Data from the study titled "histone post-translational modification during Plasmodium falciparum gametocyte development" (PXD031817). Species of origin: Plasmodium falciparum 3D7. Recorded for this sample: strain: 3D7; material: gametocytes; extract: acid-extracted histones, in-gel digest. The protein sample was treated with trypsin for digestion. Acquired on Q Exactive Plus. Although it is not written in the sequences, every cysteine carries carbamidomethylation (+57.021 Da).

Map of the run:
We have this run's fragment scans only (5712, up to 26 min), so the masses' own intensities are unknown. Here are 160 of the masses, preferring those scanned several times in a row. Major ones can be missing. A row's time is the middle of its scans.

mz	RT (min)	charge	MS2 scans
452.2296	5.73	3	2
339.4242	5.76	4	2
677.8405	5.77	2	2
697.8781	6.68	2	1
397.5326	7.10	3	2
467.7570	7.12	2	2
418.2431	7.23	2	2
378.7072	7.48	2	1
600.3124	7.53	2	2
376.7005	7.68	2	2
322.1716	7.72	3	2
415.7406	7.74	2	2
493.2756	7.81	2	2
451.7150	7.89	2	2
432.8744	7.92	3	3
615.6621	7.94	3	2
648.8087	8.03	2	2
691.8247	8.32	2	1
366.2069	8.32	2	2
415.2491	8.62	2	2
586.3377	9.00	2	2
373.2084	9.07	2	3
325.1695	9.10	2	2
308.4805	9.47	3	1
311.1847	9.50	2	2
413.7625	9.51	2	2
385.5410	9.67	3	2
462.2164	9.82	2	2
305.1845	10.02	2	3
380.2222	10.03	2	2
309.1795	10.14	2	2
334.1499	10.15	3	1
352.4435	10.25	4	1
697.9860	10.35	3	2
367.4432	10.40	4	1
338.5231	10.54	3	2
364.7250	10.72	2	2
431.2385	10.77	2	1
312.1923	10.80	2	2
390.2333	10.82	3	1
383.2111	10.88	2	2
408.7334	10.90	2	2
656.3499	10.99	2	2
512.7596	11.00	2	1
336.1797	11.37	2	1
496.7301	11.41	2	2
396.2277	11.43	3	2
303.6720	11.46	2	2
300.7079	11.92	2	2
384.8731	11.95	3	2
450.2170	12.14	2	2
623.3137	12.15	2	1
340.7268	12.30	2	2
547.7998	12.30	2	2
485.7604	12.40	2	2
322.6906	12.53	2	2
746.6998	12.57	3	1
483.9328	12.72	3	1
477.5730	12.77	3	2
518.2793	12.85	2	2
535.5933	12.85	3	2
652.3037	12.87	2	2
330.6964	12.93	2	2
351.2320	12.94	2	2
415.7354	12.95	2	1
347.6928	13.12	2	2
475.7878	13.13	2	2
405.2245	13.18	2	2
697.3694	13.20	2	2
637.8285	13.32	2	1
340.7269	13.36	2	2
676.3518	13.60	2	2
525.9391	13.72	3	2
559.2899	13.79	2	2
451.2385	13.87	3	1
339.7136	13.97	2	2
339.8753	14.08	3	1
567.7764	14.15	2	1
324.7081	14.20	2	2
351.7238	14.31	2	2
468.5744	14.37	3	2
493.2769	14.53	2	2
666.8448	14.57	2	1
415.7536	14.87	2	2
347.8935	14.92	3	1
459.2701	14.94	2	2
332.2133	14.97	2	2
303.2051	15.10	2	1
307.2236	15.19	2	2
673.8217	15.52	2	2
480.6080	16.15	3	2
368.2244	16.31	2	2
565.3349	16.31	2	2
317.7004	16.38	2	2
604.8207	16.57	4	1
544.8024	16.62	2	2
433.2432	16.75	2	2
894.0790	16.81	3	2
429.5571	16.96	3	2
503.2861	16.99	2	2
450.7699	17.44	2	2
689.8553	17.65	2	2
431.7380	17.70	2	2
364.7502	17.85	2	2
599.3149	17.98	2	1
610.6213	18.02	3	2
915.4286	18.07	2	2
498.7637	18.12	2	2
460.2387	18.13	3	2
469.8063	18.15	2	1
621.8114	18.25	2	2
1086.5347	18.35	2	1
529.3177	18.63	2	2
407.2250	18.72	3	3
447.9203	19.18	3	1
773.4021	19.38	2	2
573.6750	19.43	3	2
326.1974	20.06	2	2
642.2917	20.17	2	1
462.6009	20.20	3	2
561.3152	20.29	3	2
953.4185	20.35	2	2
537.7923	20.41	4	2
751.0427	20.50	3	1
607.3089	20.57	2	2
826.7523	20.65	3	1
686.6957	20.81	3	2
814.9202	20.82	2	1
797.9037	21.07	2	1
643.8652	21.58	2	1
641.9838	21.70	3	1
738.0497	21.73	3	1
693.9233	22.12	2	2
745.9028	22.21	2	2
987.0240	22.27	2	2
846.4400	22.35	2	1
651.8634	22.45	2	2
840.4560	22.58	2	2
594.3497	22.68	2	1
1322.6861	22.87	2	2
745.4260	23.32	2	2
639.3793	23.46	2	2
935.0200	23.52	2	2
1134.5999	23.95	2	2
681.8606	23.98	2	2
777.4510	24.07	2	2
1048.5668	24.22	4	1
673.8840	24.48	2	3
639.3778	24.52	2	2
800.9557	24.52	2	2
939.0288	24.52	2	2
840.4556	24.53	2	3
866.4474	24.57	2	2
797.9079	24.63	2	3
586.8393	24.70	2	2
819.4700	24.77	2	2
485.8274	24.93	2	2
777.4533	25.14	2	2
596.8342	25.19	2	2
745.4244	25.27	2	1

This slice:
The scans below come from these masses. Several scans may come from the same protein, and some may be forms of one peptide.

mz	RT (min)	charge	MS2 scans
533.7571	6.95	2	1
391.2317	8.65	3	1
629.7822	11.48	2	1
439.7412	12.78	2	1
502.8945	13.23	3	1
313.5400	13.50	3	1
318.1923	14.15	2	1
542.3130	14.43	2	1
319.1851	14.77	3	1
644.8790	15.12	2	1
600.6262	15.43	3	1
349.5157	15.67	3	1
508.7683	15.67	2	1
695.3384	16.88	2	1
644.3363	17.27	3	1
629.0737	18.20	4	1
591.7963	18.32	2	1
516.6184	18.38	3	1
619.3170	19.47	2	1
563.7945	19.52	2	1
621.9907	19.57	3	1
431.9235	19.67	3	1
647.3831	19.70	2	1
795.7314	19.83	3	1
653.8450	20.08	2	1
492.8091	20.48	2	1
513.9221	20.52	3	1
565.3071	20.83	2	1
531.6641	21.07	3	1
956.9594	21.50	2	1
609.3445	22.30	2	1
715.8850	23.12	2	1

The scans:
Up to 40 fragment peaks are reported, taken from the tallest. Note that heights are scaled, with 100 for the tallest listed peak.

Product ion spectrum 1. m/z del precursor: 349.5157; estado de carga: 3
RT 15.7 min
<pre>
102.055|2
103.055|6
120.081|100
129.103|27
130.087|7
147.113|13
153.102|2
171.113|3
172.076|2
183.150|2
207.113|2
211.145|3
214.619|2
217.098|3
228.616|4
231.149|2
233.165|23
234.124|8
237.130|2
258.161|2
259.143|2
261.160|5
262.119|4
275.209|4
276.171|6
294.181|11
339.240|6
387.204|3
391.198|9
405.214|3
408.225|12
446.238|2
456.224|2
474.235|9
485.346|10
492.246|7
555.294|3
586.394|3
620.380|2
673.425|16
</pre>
Putative peptide: KFESFNFK (0.99)
Fragment annotation: {"y1 +K": 147.113, "y2 +F": 294.181, "y3 +N": 408.225, "y4 +F": 555.294, "b2 +KF": 276.171, "b3 +E": 405.214, "b4 +S": 492.246, "y1-H2O": 129.103, "y1-NH3": 130.087, "y3-NH3": 391.198, "b2-H2O": 258.161, "b2-NH3": 259.143, "b3-H2O": 387.204, "b4-H2O": 474.235, "internal-FN-CO": 234.124, "internal-FN": 262.119, "imm E": 102.055, "imm F": 120.081}

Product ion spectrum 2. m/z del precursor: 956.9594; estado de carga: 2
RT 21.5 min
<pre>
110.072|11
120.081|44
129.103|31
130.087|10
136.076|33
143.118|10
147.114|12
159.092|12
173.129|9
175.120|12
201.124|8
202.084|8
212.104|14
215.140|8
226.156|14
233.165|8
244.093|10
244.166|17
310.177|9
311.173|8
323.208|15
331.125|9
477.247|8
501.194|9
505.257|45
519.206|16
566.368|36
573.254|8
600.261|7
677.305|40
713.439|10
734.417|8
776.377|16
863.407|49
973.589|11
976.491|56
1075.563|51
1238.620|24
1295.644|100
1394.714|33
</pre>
Putative peptide: TSSNEVGYVLSVGDGICR (0.99)
Fragment annotation: {"y1 +R": 175.120, "y4 +GIC": 505.257, "y6 +GD": 677.305, "y7 +V": 776.377, "y8 +S": 863.407, "y9 +L": 976.491, "y10 +V": 1075.563, "y11 +Y": 1238.620, "y12 +G": 1295.644, "y13 +V": 1394.714, "b5": 519.206, "b5-H2O": 501.194, "b6-H2O": 600.261, "internal-LS-CO": 173.129, "internal-LS": 201.124, "internal-SN": 202.084, "internal-NE": 244.093, "internal-SNE": 331.125, "imm Y": 136.076}

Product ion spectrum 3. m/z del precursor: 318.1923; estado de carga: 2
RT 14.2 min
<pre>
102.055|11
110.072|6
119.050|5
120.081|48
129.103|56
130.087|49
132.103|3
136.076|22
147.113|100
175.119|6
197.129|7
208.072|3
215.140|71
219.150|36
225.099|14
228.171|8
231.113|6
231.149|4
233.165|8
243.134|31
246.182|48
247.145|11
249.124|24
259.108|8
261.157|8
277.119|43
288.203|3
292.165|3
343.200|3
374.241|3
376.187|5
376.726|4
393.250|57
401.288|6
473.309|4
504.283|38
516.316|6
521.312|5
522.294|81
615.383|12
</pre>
Putative peptide: unidentified

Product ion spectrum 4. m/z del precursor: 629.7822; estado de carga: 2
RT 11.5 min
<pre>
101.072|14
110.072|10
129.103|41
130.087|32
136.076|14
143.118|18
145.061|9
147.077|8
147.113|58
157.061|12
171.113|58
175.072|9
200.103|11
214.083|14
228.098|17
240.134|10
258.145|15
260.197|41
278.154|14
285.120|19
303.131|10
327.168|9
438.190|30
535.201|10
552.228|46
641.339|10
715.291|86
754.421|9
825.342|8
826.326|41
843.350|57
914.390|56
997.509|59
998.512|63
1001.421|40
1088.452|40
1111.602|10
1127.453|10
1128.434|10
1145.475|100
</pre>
Putative peptide: IGSSAQYNCMK (0.99)
Fragment annotation: {"y1 +K": 147.113, "y2 +M": 278.154, "y4 +NC": 552.228, "y5 +Y": 715.291, "y6 +Q": 843.350, "y7 +A": 914.390, "y8 +S": 1001.421, "y9 +S": 1088.452, "y10 +G": 1145.475, "b2 +IG": 171.113, "b3 +S": 258.145, "y1-H2O": 129.103, "y1-NH3": 130.087, "y4-NH3": 535.201, "y6-NH3": 826.326, "y10-H2O": 1127.453, "b3-H2O": 240.134, "b4-H2O": 327.168, "a2": 143.118, "internal-GS": 145.061, "internal-SS-CO": 147.077, "internal-SS-H2O": 157.061, "internal-SS": 175.072, "internal-AQ": 200.103, "internal-GSSA": 303.131, "imm Q": 101.072, "imm Y": 136.076}

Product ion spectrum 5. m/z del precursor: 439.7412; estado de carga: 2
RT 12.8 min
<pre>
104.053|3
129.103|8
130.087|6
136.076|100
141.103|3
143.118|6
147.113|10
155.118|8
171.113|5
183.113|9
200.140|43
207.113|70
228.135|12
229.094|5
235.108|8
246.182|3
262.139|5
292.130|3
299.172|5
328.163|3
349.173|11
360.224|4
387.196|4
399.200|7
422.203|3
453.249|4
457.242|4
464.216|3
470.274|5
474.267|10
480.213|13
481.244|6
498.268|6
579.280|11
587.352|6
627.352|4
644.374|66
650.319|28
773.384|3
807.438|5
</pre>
Putative peptide: AYGLNNVK (0.99)
Fragment annotation: {"y1 +K": 147.113, "y2 +V": 246.182, "y3 +N": 360.224, "y4 +N": 474.267, "y5 +L": 587.352, "y6 +G": 644.374, "y7 +Y": 807.438, "b2 +AY": 235.108, "b3 +G": 292.130, "y1-H2O": 129.103, "y1-NH3": 130.087, "y4-NH3": 457.242, "y6-NH3": 627.352, "a2": 207.113, "internal-GL-CO": 143.118, "internal-GL": 171.113, "internal-LN-CO": 200.140, "internal-LN": 228.135, "internal-NN": 229.094, "internal-NNV": 328.163, "internal-GLNN": 399.200, "imm Y": 136.076}

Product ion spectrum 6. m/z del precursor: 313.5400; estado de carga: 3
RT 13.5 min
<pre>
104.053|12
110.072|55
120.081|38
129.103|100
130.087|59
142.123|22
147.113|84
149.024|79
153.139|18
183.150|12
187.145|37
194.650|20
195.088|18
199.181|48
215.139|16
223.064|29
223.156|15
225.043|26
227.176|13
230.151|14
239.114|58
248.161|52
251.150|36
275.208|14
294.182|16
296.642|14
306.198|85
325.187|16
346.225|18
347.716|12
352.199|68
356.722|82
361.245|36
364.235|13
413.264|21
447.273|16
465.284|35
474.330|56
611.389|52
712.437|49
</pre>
Putative peptide: IITHLLTK (0.99)
Fragment annotation: {"y1 +K": 147.113, "y2 +T": 248.161, "y3 +L": 361.245, "y4 +L": 474.330, "y5 +H": 611.389, "y5++": 306.198, "y6 +T": 712.437, "y6++": 356.722, "y7++ +I": 413.264, "b2 +II": 227.176, "b4 +TH": 465.284, "y1-H2O": 129.103, "y1-NH3": 130.087, "y2-H2O": 230.151, "y6-H2O++": 347.716, "b4-H2O": 447.273, "a2": 199.181, "internal-IT-CO": 187.145, "internal-IT": 215.139, "internal-HL-CO": 223.156, "internal-TH": 239.114, "internal-HL": 251.150, "internal-ITH": 352.199, "internal-HLL": 364.235, "imm H": 110.072}

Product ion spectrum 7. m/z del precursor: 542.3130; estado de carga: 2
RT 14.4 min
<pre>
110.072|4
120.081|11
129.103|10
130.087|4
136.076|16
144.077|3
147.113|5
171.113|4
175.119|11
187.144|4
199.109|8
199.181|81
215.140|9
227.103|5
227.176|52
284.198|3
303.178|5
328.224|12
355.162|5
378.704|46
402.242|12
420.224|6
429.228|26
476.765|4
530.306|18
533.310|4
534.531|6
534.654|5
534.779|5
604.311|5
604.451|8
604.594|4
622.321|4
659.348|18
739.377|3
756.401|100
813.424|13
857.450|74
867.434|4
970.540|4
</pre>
Putative peptide: LITPEQVQR (0.99)
Fragment annotation: {"y1 +R": 175.119, "y2 +Q": 303.178, "y4 +QV": 530.306, "y5 +E": 659.348, "y6 +P": 756.401, "y6++": 378.704, "y7 +T": 857.450, "y7++": 429.228, "y8 +I": 970.540, "b2 +LI": 227.176, "b3 +T": 328.224, "y6-NH3": 739.377, "y7-H2O++": 420.224, "y8-H2O++": 476.765, "a2": 199.181, "parent-H2O++": 533.310, "internal-TP-CO": 171.113, "internal-IT-CO": 187.144, "internal-TP": 199.109, "internal-IT": 215.140, "internal-PE": 227.103, "internal-PEQ": 355.162}

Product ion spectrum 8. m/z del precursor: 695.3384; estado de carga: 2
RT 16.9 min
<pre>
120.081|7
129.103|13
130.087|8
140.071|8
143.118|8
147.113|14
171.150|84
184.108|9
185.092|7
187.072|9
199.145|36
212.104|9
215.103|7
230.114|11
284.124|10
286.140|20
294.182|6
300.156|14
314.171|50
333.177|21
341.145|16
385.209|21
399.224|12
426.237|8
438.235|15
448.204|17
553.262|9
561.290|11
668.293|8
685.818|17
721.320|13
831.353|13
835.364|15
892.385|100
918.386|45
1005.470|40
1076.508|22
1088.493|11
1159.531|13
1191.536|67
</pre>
Putative peptide: VVDALGNCIDGEK (0.99)
Fragment annotation: {"y1 +K": 147.113, "y3 +GE": 333.177, "y4 +D": 448.204, "y5 +I": 561.290, "y6 +C": 721.320, "y7 +N": 835.364, "y8 +G": 892.385, "y9 +L": 1005.470, "y10 +A": 1076.508, "y11 +D": 1191.536, "b2 +VV": 199.145, "b3 +D": 314.171, "b4 +A": 385.209, "y1-H2O": 129.103, "y1-NH3": 130.087, "a2": 171.150, "internal-DA": 187.072, "internal-VD": 215.103, "internal-VDA": 286.140, "internal-DAL": 300.156, "internal-VDAL": 399.224}

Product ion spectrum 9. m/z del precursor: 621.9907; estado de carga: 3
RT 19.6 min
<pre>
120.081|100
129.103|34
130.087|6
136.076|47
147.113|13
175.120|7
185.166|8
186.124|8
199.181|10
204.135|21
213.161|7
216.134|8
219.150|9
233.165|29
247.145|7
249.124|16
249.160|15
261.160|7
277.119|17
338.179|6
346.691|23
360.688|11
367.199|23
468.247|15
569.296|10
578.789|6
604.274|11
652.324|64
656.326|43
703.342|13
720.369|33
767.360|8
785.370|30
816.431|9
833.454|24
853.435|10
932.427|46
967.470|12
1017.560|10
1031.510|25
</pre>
Putative peptide: SKYQNVLVFESTTYGK (0.99)
Fragment annotation: {"y1 +K": 147.113, "y2 +G": 204.135, "y3 +Y": 367.199, "y4 +T": 468.247, "y5 +T": 569.296, "y6 +S": 656.326, "y7 +E": 785.370, "y9 +VF": 1031.510, "b2 +SK": 216.134, "b6": 720.369, "b6++": 360.688, "b7 +L": 833.454, "y1-H2O": 129.103, "y1-NH3": 130.087, "y2-H2O": 186.124, "y7-H2O": 767.360, "b5-NH3": 604.274, "b6-NH3": 703.342, "b7-NH3": 816.431, "internal-VL-CO": 185.166, "internal-VL": 213.161, "internal-VF-CO": 219.150, "internal-VF": 247.145, "internal-FE-CO": 249.124, "internal-FE": 277.119, "imm F": 120.081, "imm Y": 136.076}

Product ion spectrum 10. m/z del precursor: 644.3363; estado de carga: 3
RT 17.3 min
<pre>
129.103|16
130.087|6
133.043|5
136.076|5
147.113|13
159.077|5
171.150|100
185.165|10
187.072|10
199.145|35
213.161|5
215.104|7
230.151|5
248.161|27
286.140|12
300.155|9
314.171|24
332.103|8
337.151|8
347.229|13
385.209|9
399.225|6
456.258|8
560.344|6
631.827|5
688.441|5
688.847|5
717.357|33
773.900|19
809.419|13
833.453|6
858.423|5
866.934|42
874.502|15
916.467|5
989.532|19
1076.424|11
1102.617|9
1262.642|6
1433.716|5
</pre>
Against scan 8, this peptide measures about 541.32 Da heavier. Shared peaks include scan 8's b2, b3, b4 and y1. Shifted by that mass: that scan's y3 to 874.502 (y8 here), y4 to 989.532 (y9 here), y5 to 1102.617 (y10 here), y6 to 1262.642 (y11 here), y8 to 1433.716 (y13 here).
Putative peptide: VVDALGNCIDGEKNVVTK (0.99)
Fragment annotation: {"y1 +K": 147.113, "y2 +T": 248.161, "y3 +V": 347.229, "y5 +NV": 560.344, "y6 +K": 688.441, "y8 +GE": 874.502, "y9 +D": 989.532, "y10 +I": 1102.617, "y11 +C": 1262.642, "y11++": 631.827, "y12++ +N": 688.847, "y13 +G": 1433.716, "y13++": 717.357, "y14++ +L": 773.900, "y15++ +A": 809.419, "y16++ +D": 866.934, "y17++ +V": 916.467, "b2 +VV": 199.145, "b3 +D": 314.171, "b4 +A": 385.209, "y1-H2O": 129.103, "y1-NH3": 130.087, "y2-H2O": 230.151, "y16-NH3++": 858.423, "a2": 171.150, "internal-DA-CO": 159.077, "internal-DA": 187.072, "internal-VD": 215.104, "internal-VDA": 286.140, "internal-DAL": 300.155, "internal-GNC": 332.103, "internal-VDAL": 399.225, "imm C(cam)": 133.043}

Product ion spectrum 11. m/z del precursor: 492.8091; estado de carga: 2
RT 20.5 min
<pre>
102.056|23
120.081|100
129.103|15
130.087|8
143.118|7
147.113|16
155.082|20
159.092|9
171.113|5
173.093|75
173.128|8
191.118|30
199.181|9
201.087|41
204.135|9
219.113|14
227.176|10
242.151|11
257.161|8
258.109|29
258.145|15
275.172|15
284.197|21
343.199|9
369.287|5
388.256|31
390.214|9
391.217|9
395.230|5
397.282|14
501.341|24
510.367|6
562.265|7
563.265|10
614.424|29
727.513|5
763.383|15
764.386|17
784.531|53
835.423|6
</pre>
Putative peptide: AEGLLILQK (0.99)
Fragment annotation: {"y1 +K": 147.113, "y2 +Q": 275.172, "y3 +L": 388.256, "y4 +I": 501.341, "y5 +L": 614.424, "y6 +L": 727.513, "y7 +G": 784.531, "b2 +AE": 201.087, "b3 +G": 258.109, "y1-H2O": 129.103, "y1-NH3": 130.087, "y2-H2O": 257.161, "y2-NH3": 258.145, "a2": 173.093, "internal-GL-CO": 143.118, "internal-GL": 171.113, "internal-LL-CO": 199.181, "internal-LL": 227.176, "internal-LQ": 242.151, "internal-GLL": 284.197, "internal-GLLI": 397.282, "imm E": 102.056}

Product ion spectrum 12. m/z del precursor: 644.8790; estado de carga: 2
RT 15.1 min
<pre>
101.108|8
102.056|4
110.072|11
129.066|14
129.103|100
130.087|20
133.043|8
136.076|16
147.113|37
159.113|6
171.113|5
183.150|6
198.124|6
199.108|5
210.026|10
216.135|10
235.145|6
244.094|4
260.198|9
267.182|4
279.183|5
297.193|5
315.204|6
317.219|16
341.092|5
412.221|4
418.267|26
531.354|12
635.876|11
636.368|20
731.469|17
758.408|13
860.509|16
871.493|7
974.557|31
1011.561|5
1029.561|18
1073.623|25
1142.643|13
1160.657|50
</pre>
Putative peptide: KSVNESIITGIK (0.99)
Fragment annotation: {"y1 +K": 147.113, "y2 +I": 260.198, "y3 +G": 317.219, "y4 +T": 418.267, "y5 +I": 531.354, "y7 +SI": 731.469, "y8 +E": 860.509, "y9 +N": 974.557, "y10 +V": 1073.623, "y11 +S": 1160.657, "b2 +KS": 216.135, "b3 +V": 315.204, "b7": 758.408, "b8 +I": 871.493, "b10 +TG": 1029.561, "b11 +I": 1142.643, "y1-H2O": 129.103, "y1-NH3": 130.087, "b2-H2O": 198.124, "b2-NH3": 199.108, "b3-H2O": 297.193, "b4-NH3": 412.221, "a1": 101.108, "parent-H2O++": 635.876, "parent-NH3++": 636.368, "internal-GI": 171.113, "internal-NE": 244.094, "imm E": 102.056}

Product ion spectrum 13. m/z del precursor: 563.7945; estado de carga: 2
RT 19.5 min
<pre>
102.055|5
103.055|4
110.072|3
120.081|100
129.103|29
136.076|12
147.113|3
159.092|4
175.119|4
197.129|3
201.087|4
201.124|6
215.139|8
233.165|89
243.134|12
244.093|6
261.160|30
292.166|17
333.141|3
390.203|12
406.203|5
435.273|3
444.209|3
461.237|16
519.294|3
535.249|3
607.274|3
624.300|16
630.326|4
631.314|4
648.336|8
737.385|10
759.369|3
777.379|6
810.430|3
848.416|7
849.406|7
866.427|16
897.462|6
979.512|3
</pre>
Putative peptide: FLELYKNEA (0.99)
Fragment annotation: {"y3 +NEA": 333.141, "y4 +K": 461.237, "y5 +Y": 624.300, "y6 +L": 737.385, "y7 +E": 866.427, "y8 +L": 979.512, "b2 +FL": 261.160, "b3 +E": 390.203, "y2-H2O": 201.087, "y4-NH3": 444.209, "y5-NH3": 607.274, "y7-H2O": 848.416, "y7-NH3": 849.406, "b5-H2O": 648.336, "a2": 233.165, "internal-LE-CO": 215.139, "internal-LE": 243.134, "internal-NE": 244.093, "internal-YK": 292.166, "internal-LYKN": 519.294, "internal-YKNE": 535.249, "imm E": 102.055, "imm F": 120.081, "imm Y": 136.076}

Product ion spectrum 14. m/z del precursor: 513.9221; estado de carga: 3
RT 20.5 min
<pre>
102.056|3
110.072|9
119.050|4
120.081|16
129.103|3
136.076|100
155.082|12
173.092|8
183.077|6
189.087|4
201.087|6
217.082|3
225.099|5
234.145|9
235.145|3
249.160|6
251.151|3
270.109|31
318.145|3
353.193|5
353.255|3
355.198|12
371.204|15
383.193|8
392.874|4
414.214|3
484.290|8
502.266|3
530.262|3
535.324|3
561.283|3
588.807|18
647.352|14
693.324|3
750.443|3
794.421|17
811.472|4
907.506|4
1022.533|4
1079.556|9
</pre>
Putative peptide: EAYPGDIFYIHSK (0.99)
Fragment annotation: {"y2 +SK": 234.145, "y3 +H": 371.204, "y4 +I": 484.290, "y5 +Y": 647.352, "y6 +F": 794.421, "y7 +I": 907.506, "y8 +D": 1022.533, "y9 +G": 1079.556, "y10++ +P": 588.807, "y10+++": 392.874, "b2 +EA": 201.087, "y1-H2O": 129.103, "y3-H2O": 353.193, "b2-H2O": 183.077, "a1": 102.056, "a2": 173.092, "internal-PG": 155.082, "internal-HS": 225.099, "internal-IH": 251.151, "internal-PGD": 270.109, "internal-YPG": 318.145, "internal-PGDI": 383.193, "internal-YIH": 414.214, "internal-PGDIF": 530.262, "internal-FYIH": 561.283, "internal-PGDIFY": 693.324, "imm H": 110.072, "imm F": 120.081, "imm Y": 136.076}

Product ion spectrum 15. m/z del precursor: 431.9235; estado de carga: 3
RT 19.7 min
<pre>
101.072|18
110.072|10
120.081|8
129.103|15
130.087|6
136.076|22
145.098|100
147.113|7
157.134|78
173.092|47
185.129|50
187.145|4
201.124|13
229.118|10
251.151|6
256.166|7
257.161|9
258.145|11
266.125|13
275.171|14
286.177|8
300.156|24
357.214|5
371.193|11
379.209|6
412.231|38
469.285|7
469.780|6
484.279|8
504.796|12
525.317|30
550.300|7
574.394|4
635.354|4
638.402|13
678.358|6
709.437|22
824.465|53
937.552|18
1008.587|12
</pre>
Putative peptide: TAIAIDAIIHQK (0.99)
Fragment annotation: {"y1 +K": 147.113, "y2 +Q": 275.171, "y3 +H": 412.231, "y4 +I": 525.317, "y5 +I": 638.402, "y6 +A": 709.437, "y7 +D": 824.465, "y8 +I": 937.552, "y9 +A": 1008.587, "y9++": 504.796, "b2 +TA": 173.092, "b3 +I": 286.177, "b4 +A": 357.214, "y1-H2O": 129.103, "y1-NH3": 130.087, "y2-H2O": 257.161, "y2-NH3": 258.145, "a2": 145.098, "internal-AI-CO": 157.134, "internal-AI": 185.129, "internal-ID-CO": 201.124, "internal-ID": 229.118, "internal-IH": 251.151, "internal-AIA": 256.166, "internal-HQ": 266.125, "internal-AID": 300.156, "internal-AIDA": 371.193, "internal-IHQ": 379.209, "imm Q": 101.072, "imm H": 110.072}

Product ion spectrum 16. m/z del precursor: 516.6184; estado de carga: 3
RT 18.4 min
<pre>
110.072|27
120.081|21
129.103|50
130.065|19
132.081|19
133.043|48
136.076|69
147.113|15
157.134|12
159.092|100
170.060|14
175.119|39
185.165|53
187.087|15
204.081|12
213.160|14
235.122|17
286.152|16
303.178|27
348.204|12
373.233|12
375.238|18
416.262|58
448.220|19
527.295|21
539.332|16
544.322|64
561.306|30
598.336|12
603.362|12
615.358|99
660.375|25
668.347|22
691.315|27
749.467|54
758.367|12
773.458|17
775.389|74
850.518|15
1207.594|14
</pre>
Putative peptide: VIKDFGLCAQIQR (0.99)
Fragment annotation: {"y1 +R": 175.119, "y2 +Q": 303.178, "y3 +I": 416.262, "y4 +Q": 544.322, "y5 +A": 615.358, "y6 +C": 775.389, "y10": 1207.594, "y11++ +K": 668.347, "b2 +VI": 213.160, "b6": 660.375, "b7 +L": 773.458, "y2-NH3": 286.152, "y4-NH3": 527.295, "y5-NH3": 598.336, "y6-NH3": 758.367, "a2": 185.165, "internal-KDFG": 448.220, "imm F": 120.081, "imm C(cam)": 133.043}

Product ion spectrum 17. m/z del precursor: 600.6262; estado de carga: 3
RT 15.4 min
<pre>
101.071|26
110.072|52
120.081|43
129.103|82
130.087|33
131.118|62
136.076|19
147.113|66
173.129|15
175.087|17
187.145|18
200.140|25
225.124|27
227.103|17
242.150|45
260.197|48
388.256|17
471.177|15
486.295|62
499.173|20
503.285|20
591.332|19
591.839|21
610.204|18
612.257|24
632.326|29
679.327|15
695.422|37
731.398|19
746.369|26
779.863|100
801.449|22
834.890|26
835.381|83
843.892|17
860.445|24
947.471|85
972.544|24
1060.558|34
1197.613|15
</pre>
Putative peptide: IQSNCHLSEVEDQIK (0.99)
Fragment annotation: {"y1 +K": 147.113, "y2 +I": 260.197, "y3 +Q": 388.256, "y4 +D": 503.285, "y5 +E": 632.326, "y6 +V": 731.398, "y7 +E": 860.445, "y8 +S": 947.471, "y9 +L": 1060.558, "y10 +H": 1197.613, "y11++ +C": 679.327, "y13++ +SN": 779.863, "y14++ +Q": 843.892, "b2 +IQ": 242.150, "y1-H2O": 129.103, "y1-NH3": 130.087, "y14-H2O++": 834.890, "b2-NH3": 225.124, "internal-SNCH": 499.173, "imm Q": 101.071, "imm H": 110.072}

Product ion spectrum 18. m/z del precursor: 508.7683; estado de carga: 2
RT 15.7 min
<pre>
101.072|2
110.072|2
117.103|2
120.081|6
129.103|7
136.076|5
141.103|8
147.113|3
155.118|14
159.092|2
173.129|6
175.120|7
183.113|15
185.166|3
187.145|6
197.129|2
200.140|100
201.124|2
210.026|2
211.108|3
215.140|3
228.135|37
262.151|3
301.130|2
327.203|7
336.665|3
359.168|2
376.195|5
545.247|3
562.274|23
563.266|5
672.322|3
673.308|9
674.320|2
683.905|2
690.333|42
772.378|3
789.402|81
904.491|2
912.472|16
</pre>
Putative peptide: NIVQWNSR (0.99)
Fragment annotation: {"y1 +R": 175.120, "y2 +S": 262.151, "y3 +N": 376.195, "y4 +W": 562.274, "y5 +Q": 690.333, "y6 +V": 789.402, "b2 +NI": 228.135, "b3 +V": 327.203, "y3-NH3": 359.168, "y4-NH3": 545.247, "y5-H2O": 672.322, "y5-NH3": 673.308, "y5-H2O++": 336.665, "y6-NH3": 772.378, "b2-NH3": 211.108, "a2": 200.140, "internal-WN": 301.130, "imm Q": 101.072, "imm W": 159.092}

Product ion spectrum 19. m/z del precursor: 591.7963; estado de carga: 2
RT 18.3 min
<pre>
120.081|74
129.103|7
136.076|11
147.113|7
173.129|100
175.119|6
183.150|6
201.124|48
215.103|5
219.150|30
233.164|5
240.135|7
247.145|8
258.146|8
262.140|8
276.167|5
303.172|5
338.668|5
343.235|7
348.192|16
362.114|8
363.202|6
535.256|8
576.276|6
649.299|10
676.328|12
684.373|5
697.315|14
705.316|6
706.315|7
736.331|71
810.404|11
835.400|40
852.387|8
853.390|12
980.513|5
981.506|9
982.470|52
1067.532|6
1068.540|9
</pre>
Putative peptide: SLFVSNCIDK (0.99)
Fragment annotation: {"y1 +K": 147.113, "y2 +D": 262.140, "y4 +CI": 535.256, "y5 +N": 649.299, "y6 +S": 736.331, "y7 +V": 835.400, "y8 +F": 982.470, "b2 +SL": 201.124, "b3 +F": 348.192, "y1-H2O": 129.103, "a2": 173.129, "internal-FV-CO": 219.150, "internal-FV": 247.145, "internal-SNC": 362.114, "imm F": 120.081}
Probable co-eluting peptide: ISGLIYEETR, charge 2, m/z 590.82; its peaks: y1 175.119, b3 258.146, y2 276.167, y5 697.315, y6 810.404, y8 980.513, y9 1067.532

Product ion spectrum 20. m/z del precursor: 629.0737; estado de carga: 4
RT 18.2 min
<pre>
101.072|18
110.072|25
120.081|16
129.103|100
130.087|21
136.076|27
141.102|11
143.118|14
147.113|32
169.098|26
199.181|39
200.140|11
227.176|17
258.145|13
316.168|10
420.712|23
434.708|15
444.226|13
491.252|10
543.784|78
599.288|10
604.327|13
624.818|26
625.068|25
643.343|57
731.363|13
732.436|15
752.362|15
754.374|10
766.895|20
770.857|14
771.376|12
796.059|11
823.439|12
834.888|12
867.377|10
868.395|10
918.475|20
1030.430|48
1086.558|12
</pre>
Putative peptide: KIQSNCHLSEVEDQIKESIQK (0.90)
Fragment annotation: {"y1 +K": 147.113, "y5": 604.327, "y6 +K": 732.436, "y13++": 766.895, "y14++ +L": 823.439, "b7++": 434.708, "b8++ +L": 491.252, "b10++ +SE": 599.288, "b13++ +VED": 770.857, "b14++ +Q": 834.888, "y1-H2O": 129.103, "y1-NH3": 130.087, "y2-NH3": 258.145, "parent-NH3++++": 624.818, "imm Q": 101.072, "imm H": 110.072, "parent-NH3++++ M+1": 625.068}

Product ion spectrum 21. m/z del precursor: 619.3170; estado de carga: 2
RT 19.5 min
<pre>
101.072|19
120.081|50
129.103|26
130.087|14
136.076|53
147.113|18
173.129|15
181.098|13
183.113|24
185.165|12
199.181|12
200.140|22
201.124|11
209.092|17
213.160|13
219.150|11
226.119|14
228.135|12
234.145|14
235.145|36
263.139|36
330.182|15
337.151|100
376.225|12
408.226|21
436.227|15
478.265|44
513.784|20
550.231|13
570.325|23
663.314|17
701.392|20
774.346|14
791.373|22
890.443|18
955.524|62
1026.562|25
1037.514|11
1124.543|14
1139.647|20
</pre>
Putative peptide: ISFVQLNCEK (0.99)
Fragment annotation: {"y1 +K": 147.113, "y4 +NCE": 550.231, "y5 +L": 663.314, "y6 +Q": 791.373, "y7 +V": 890.443, "y8 +F": 1037.514, "y9 +S": 1124.543, "b2 +IS": 201.124, "y1-H2O": 129.103, "y1-NH3": 130.087, "y6-NH3": 774.346, "b2-H2O": 183.113, "b3-H2O": 330.182, "a2": 173.129, "imm Q": 101.072, "imm F": 120.081}

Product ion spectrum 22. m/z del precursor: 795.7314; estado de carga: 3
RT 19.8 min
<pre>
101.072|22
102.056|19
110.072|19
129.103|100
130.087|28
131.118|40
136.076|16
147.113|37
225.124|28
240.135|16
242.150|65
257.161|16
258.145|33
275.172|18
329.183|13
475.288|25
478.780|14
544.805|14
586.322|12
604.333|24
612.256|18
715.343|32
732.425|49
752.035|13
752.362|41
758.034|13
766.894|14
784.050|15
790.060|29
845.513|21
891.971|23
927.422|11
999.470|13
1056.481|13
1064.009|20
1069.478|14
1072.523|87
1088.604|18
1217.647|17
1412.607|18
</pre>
Compared with scan 20, this peptide measures about 128.09 Da lighter. Shared peaks include that scan's y1, y5, y6 and y13++.
Putative peptide: IQSNCHLSEVEDQIKESIQK (0.99)
Fragment annotation: {"y1 +K": 147.113, "y2 +Q": 275.172, "y4 +SI": 475.288, "y5 +E": 604.333, "y6 +K": 732.425, "y7 +I": 845.513, "y9 +DQ": 1088.604, "y9++": 544.805, "y10 +E": 1217.647, "y13++ +SEV": 766.894, "y15++ +HL": 891.971, "y18++ +SNC": 1072.523, "y19+++ +Q": 758.034, "b2 +IQ": 242.150, "b3 +S": 329.183, "b9": 1069.478, "b12 +VED": 1412.607, "b17++": 999.470, "y1-H2O": 129.103, "y1-NH3": 130.087, "y2-H2O": 257.161, "y2-NH3": 258.145, "y5-H2O": 586.322, "y8-NH3++": 478.780, "y18-NH3++": 1064.009, "b2-NH3": 225.124, "parent-NH3+++": 790.060, "imm Q": 101.072, "imm E": 102.056, "imm H": 110.072}

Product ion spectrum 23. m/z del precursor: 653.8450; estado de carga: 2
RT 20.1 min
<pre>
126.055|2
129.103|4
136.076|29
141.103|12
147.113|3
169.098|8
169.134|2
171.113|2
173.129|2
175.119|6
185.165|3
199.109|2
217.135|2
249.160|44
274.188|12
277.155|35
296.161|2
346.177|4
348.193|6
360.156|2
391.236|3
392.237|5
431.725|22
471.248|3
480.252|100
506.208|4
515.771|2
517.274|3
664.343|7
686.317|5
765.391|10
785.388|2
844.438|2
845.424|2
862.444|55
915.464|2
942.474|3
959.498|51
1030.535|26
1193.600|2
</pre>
Putative peptide: LYAPPTFNEVR (0.99)
Fragment annotation: {"y1 +R": 175.119, "y2 +V": 274.188, "y4 +NE": 517.274, "y5 +F": 664.343, "y6 +T": 765.391, "y7 +P": 862.444, "y7++": 431.725, "y8 +P": 959.498, "y8++": 480.252, "y9 +A": 1030.535, "y9++": 515.771, "y10 +Y": 1193.600, "b2 +LY": 277.155, "b3 +A": 348.193, "y7-H2O": 844.438, "y7-NH3": 845.424, "y8-NH3": 942.474, "y8-H2O++": 471.248, "a2": 249.160, "internal-AP-CO": 141.103, "internal-AP": 169.098, "internal-PT-CO": 171.113, "internal-PT": 199.109, "internal-PPT": 296.161, "internal-PTF": 346.177, "internal-PPTFNE": 686.317, "imm Y": 136.076}

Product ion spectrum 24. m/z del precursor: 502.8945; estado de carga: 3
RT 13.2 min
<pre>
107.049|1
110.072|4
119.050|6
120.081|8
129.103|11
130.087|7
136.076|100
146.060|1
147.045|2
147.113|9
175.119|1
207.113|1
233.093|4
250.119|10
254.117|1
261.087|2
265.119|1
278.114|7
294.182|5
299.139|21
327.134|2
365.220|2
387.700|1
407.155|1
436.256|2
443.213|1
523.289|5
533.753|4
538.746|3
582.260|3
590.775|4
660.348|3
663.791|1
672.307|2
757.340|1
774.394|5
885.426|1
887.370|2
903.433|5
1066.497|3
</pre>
Putative peptide: YYNYENHSAAFK (0.99)
Fragment annotation: {"y1 +K": 147.113, "y2 +F": 294.182, "y3 +A": 365.220, "y4 +A": 436.256, "y5 +S": 523.289, "y6 +H": 660.348, "y7 +N": 774.394, "y7++": 387.700, "y8 +E": 903.433, "y9 +Y": 1066.497, "y9++": 533.753, "y10++ +N": 590.775, "y11++ +Y": 672.307, "b2 +YY": 327.134, "y1-H2O": 129.103, "y1-NH3": 130.087, "y8-H2O": 885.426, "y8-H2O++": 443.213, "y10-NH3++": 582.260, "y11-NH3++": 663.791, "a2": 299.139, "internal-YN-CO": 250.119, "internal-YN": 278.114, "internal-NYE": 407.155, "imm H": 110.072, "imm F": 120.081, "imm Y": 136.076}

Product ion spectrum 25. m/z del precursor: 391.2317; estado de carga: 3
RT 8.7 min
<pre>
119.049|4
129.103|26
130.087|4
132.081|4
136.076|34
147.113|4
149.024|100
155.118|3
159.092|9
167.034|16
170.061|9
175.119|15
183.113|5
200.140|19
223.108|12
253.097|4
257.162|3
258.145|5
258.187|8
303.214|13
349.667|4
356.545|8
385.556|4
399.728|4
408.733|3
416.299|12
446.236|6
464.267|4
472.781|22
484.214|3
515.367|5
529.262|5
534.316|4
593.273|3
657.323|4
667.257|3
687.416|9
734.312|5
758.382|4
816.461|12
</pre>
Putative peptide: NIKEGDVIKR (0.99)
Fragment annotation: {"y1 +R": 175.119, "y2 +K": 303.214, "y3 +I": 416.299, "y4 +V": 515.367, "y4++": 258.187, "y6 +GD": 687.416, "y7 +E": 816.461, "y7++": 408.733, "y8++ +K": 472.781, "b6": 657.323, "y7-H2O++": 399.728, "y8-NH3++": 464.267, "a2": 200.140, "parent-NH3+++": 385.556}

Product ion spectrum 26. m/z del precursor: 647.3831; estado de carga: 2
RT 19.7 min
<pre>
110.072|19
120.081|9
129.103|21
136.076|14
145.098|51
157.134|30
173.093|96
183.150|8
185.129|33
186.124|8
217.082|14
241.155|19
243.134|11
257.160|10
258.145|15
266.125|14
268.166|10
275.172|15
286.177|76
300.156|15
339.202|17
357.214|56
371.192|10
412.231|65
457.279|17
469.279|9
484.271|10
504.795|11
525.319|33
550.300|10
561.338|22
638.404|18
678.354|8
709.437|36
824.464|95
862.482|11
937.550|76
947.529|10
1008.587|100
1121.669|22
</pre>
Same neutral mass as scan 15, in a different charge state and at about the same time. Shared peaks include scan 15's y3, y4, y5, y6, y7, y8, y9 and y9++.
Putative peptide: TAIAIDAIIHQK (0.99)
Fragment annotation: {"y2 +QK": 275.172, "y3 +H": 412.231, "y4 +I": 525.319, "y5 +I": 638.404, "y6 +A": 709.437, "y7 +D": 824.464, "y8 +I": 937.550, "y8++": 469.279, "y9 +A": 1008.587, "y9++": 504.795, "y10 +I": 1121.669, "y10++": 561.338, "b2 +TA": 173.093, "b3 +I": 286.177, "b4 +A": 357.214, "y1-H2O": 129.103, "y2-H2O": 257.160, "y2-NH3": 258.145, "b3-H2O": 268.166, "b4-H2O": 339.202, "a2": 145.098, "internal-AI-CO": 157.134, "internal-AI": 185.129, "internal-HQ": 266.125, "internal-AID": 300.156, "internal-AIDA": 371.192, "imm H": 110.072}

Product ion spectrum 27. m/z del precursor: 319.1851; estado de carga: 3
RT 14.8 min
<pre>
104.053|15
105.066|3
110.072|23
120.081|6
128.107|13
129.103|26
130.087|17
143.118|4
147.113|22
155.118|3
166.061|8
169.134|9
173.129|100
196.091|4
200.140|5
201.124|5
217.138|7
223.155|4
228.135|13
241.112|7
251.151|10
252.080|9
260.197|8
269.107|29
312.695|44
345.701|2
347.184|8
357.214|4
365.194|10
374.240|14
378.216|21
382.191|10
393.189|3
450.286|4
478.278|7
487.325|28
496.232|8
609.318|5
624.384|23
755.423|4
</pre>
Putative peptide: SIMHLNIK (0.99)
Fragment annotation: {"y1 +K": 147.113, "y2 +I": 260.197, "y3 +N": 374.240, "y4 +L": 487.325, "y5 +H": 624.384, "y5++": 312.695, "y6 +M": 755.423, "y6++": 378.216, "b2 +SI": 201.124, "y1-H2O": 129.103, "y1-NH3": 130.087, "y3-NH3": 357.214, "a2": 173.129, "internal-LN-CO": 200.140, "internal-HL-CO": 223.155, "internal-LN": 228.135, "internal-MH-CO": 241.112, "internal-HL": 251.151, "internal-MH": 269.107, "internal-HLN": 365.194, "internal-IMH": 382.191, "internal-HLNI": 478.278, "internal-MHLN": 496.232, "imm M": 104.053, "imm H": 110.072}

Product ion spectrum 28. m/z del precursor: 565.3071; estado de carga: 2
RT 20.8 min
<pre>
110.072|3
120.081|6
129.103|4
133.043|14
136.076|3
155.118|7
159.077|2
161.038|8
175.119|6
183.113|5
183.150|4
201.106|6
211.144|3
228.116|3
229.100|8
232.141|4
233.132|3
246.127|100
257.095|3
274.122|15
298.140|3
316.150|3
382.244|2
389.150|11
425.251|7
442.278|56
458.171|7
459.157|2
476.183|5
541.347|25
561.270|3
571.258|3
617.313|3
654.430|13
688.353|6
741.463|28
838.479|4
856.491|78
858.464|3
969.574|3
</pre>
Putative peptide: CIDSLVPIGR (0.99)
Fragment annotation: {"y1 +R": 175.119, "y2 +G": 232.141, "y4 +PI": 442.278, "y5 +V": 541.347, "y6 +L": 654.430, "y7 +S": 741.463, "y8 +D": 856.491, "y9 +I": 969.574, "b2 +CI": 274.122, "b3 +D": 389.150, "b4 +S": 476.183, "y4-NH3": 425.251, "y8-H2O": 838.479, "b4-H2O": 458.171, "b5-H2O": 571.258, "a1": 133.043, "a2": 246.127, "internal-PI-CO": 183.150, "internal-PI": 211.144, "internal-IDS-H2O": 298.140, "internal-IDS": 316.150}

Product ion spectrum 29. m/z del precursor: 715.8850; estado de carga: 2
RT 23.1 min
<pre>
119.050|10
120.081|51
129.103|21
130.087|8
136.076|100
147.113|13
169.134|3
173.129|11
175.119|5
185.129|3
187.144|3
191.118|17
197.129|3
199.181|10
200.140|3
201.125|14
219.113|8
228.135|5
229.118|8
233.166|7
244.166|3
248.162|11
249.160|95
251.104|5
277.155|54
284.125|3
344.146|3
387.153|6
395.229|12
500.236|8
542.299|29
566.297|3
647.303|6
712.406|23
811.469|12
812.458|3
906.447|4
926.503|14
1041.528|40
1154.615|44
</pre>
Putative peptide: YLIDDVGIFFTK (0.99)
Fragment annotation: {"y1 +K": 147.113, "y2 +T": 248.162, "y3 +F": 395.229, "y4 +F": 542.299, "y6 +GI": 712.406, "y7 +V": 811.469, "y8 +D": 926.503, "y9 +D": 1041.528, "y10 +I": 1154.615, "b2 +YL": 277.155, "y1-H2O": 129.103, "y1-NH3": 130.087, "a2": 249.160, "internal-ID-CO": 201.125, "internal-ID": 229.118, "internal-IDD": 344.146, "internal-DDVG": 387.153, "imm F": 120.081, "imm Y": 136.076}

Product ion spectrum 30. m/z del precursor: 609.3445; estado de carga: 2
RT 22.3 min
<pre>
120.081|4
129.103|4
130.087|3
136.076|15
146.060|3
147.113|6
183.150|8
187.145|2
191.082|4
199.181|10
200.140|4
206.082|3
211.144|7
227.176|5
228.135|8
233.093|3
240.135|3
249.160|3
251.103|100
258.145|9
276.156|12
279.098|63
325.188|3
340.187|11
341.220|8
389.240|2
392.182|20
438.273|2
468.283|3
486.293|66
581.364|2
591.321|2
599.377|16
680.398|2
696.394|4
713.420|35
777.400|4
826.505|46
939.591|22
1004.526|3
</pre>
Putative peptide: DYLLNLPIEK (0.99)
Fragment annotation: {"y1 +K": 147.113, "y2 +E": 276.156, "y3 +I": 389.240, "y4 +P": 486.293, "y5 +L": 599.377, "y6 +N": 713.420, "y7 +L": 826.505, "y8 +L": 939.591, "b2 +DY": 279.098, "b3 +L": 392.182, "y1-H2O": 129.103, "y1-NH3": 130.087, "y2-H2O": 258.145, "y4-H2O": 468.283, "y5-H2O": 581.364, "y6-NH3": 696.394, "a2": 251.103, "internal-LP-CO": 183.150, "internal-LL-CO": 199.181, "internal-LN-CO": 200.140, "internal-LP": 211.144, "internal-LL": 227.176, "internal-LN": 228.135, "internal-NLP": 325.188, "internal-PIE": 340.187, "internal-LLN": 341.220, "internal-LNLP": 438.273, "imm Y": 136.076}

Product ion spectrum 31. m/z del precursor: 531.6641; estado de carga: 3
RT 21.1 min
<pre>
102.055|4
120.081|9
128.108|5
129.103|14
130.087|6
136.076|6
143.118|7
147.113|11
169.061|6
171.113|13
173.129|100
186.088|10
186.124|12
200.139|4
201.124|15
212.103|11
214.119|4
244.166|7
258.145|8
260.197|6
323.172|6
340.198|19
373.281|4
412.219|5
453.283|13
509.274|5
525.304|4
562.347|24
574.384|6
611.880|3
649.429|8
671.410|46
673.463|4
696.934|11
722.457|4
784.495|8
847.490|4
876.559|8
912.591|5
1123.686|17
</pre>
Putative peptide: SIGLVPNKIPSLNIK (0.99)
Fragment annotation: {"y1 +K": 147.113, "y2 +I": 260.197, "y4++ +LN": 244.166, "y6 +PS": 671.410, "y7 +I": 784.495, "y8 +K": 912.591, "y10 +PN": 1123.686, "y10++": 562.347, "y11++ +V": 611.880, "y13++ +GL": 696.934, "b2 +SI": 201.124, "b3 +G": 258.145, "y1-H2O": 129.103, "y1-NH3": 130.087, "a2": 173.129, "internal-IG-CO": 143.118, "internal-IG": 171.113, "internal-PN": 212.103, "internal-PNK": 340.198, "internal-PSLN": 412.219, "internal-PNKI": 453.283, "internal-PSLNI": 525.304}

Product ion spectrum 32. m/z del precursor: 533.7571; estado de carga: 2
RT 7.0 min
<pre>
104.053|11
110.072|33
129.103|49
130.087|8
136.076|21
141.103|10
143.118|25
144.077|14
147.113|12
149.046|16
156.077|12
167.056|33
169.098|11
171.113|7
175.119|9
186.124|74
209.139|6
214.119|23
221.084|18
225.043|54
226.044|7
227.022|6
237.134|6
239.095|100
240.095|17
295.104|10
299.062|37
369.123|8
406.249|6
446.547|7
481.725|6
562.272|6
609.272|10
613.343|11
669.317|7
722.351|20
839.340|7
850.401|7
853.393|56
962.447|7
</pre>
Putative peptide: NVMNSDMKK (0.99)
Fragment annotation: {"y1 +K": 147.113, "y3 +MK": 406.249, "y6 +NSD": 722.351, "y7 +M": 853.393, "b2 +NV": 214.119, "y1-H2O": 129.103, "y1-NH3": 130.087, "a2": 186.124, "imm M": 104.053}

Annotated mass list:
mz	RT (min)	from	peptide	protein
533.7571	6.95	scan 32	NVMNSDMKK	ISN1
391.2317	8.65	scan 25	NIKEGDVIKR	ATP synthase subunit alpha (O96252)
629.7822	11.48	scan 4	IGSSAQYNCMK	ATP synthase subunit alpha (O96252)
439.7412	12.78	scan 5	AYGLNNVK	ATP synthase subunit alpha (O96252)
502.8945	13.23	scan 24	YYNYENHSAAFK	Spermidine synthase (Q8II73)
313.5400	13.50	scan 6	IITHLLTK	MA3 domain-containing protein, putative (Q8IKQ7)
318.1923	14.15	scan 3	unknown	-
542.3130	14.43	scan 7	LITPEQVQR	MA3 domain-containing protein, putative (Q8IKQ7)
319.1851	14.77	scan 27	SIMHLNIK	ISN1
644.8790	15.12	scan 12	KSVNESIITGIK	ATP synthase subunit alpha (O96252)
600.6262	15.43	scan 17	IQSNCHLSEVEDQIK	ATP synthase subunit alpha (O96252)
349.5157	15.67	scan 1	KFESFNFK	ATP synthase subunit alpha (O96252)
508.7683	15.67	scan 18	NIVQWNSR	ISN1
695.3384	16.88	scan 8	VVDALGNCIDGEK	ATP synthase subunit alpha (O96252)
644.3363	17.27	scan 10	VVDALGNCIDGEKNVVTK	ATP synthase subunit alpha (O96252)
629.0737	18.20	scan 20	KIQSNCHLSEVEDQIKESIQK	ATP synthase subunit alpha (O96252)
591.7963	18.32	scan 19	SLFVSNCIDK	ISN1
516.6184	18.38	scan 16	VIKDFGLCAQIQR	ISN1
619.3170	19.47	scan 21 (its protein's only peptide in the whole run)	ISFVQLNCEK	Phosphoinositide phosphatase SAC1 (Q8IDF9) (rests on one peptide)
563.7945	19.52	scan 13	FLELYKNEA	ATP synthase subunit alpha (O96252)
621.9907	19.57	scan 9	SKYQNVLVFESTTYGK	Spermidine synthase (Q8II73)
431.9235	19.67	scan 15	TAIAIDAIIHQK	ATP synthase subunit alpha (O96252)
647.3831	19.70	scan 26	TAIAIDAIIHQK	ATP synthase subunit alpha (O96252)
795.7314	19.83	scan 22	IQSNCHLSEVEDQIKESIQK	ATP synthase subunit alpha (O96252)
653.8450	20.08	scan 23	LYAPPTFNEVR	ISN1
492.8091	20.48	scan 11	AEGLLILQK	ISN1
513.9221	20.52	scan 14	EAYPGDIFYIHSK	ATP synthase subunit alpha (O96252)
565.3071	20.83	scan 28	CIDSLVPIGR	ATP synthase subunit alpha (O96252)
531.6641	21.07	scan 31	SIGLVPNKIPSLNIK	ISN1
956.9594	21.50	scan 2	TSSNEVGYVLSVGDGICR	ATP synthase subunit alpha (O96252)
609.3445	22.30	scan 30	DYLLNLPIEK	ATP synthase subunit alpha (O96252)
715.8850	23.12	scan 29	YLIDDVGIFFTK	ISN1

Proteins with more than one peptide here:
- Scans 1, 2, 4, 5, 8, 10, 12, 13, 14, 15, 17, 20, 22, 25, 26, 28 and 30: 16 peptides of ATP synthase subunit alpha (PF3D7_0217100, O96252). These scans cover residues 48-81, 120-129, 146-163, 179-200, 215-226, 332-344, 414-424, 491-500 and 522-551 of its 551 residues.
- Scans 6 and 7: 2 peptides of MA3 domain-containing protein, putative (PF3D7_1457300, Q8IKQ7). These scans cover residues 144-152 and 614-621 of its 639 residues.
- Scans 9 and 24: 2 peptides of Spermidine synthase (PF3D7_1129000, Q8II73). These scans cover residues 69-84 and 298-309 of its 321 residues.
- Scans 11, 16, 18, 19, 23, 27, 29, 31 and 32: 9 peptides of IMP-specific 5'-nucleotidase 1 (ISN1, A0A144A134). These scans cover residues 34-50, 72-81, 108-119, 139-149, 292-304, 308-322, 372-380 and 426-433 of its 444 residues.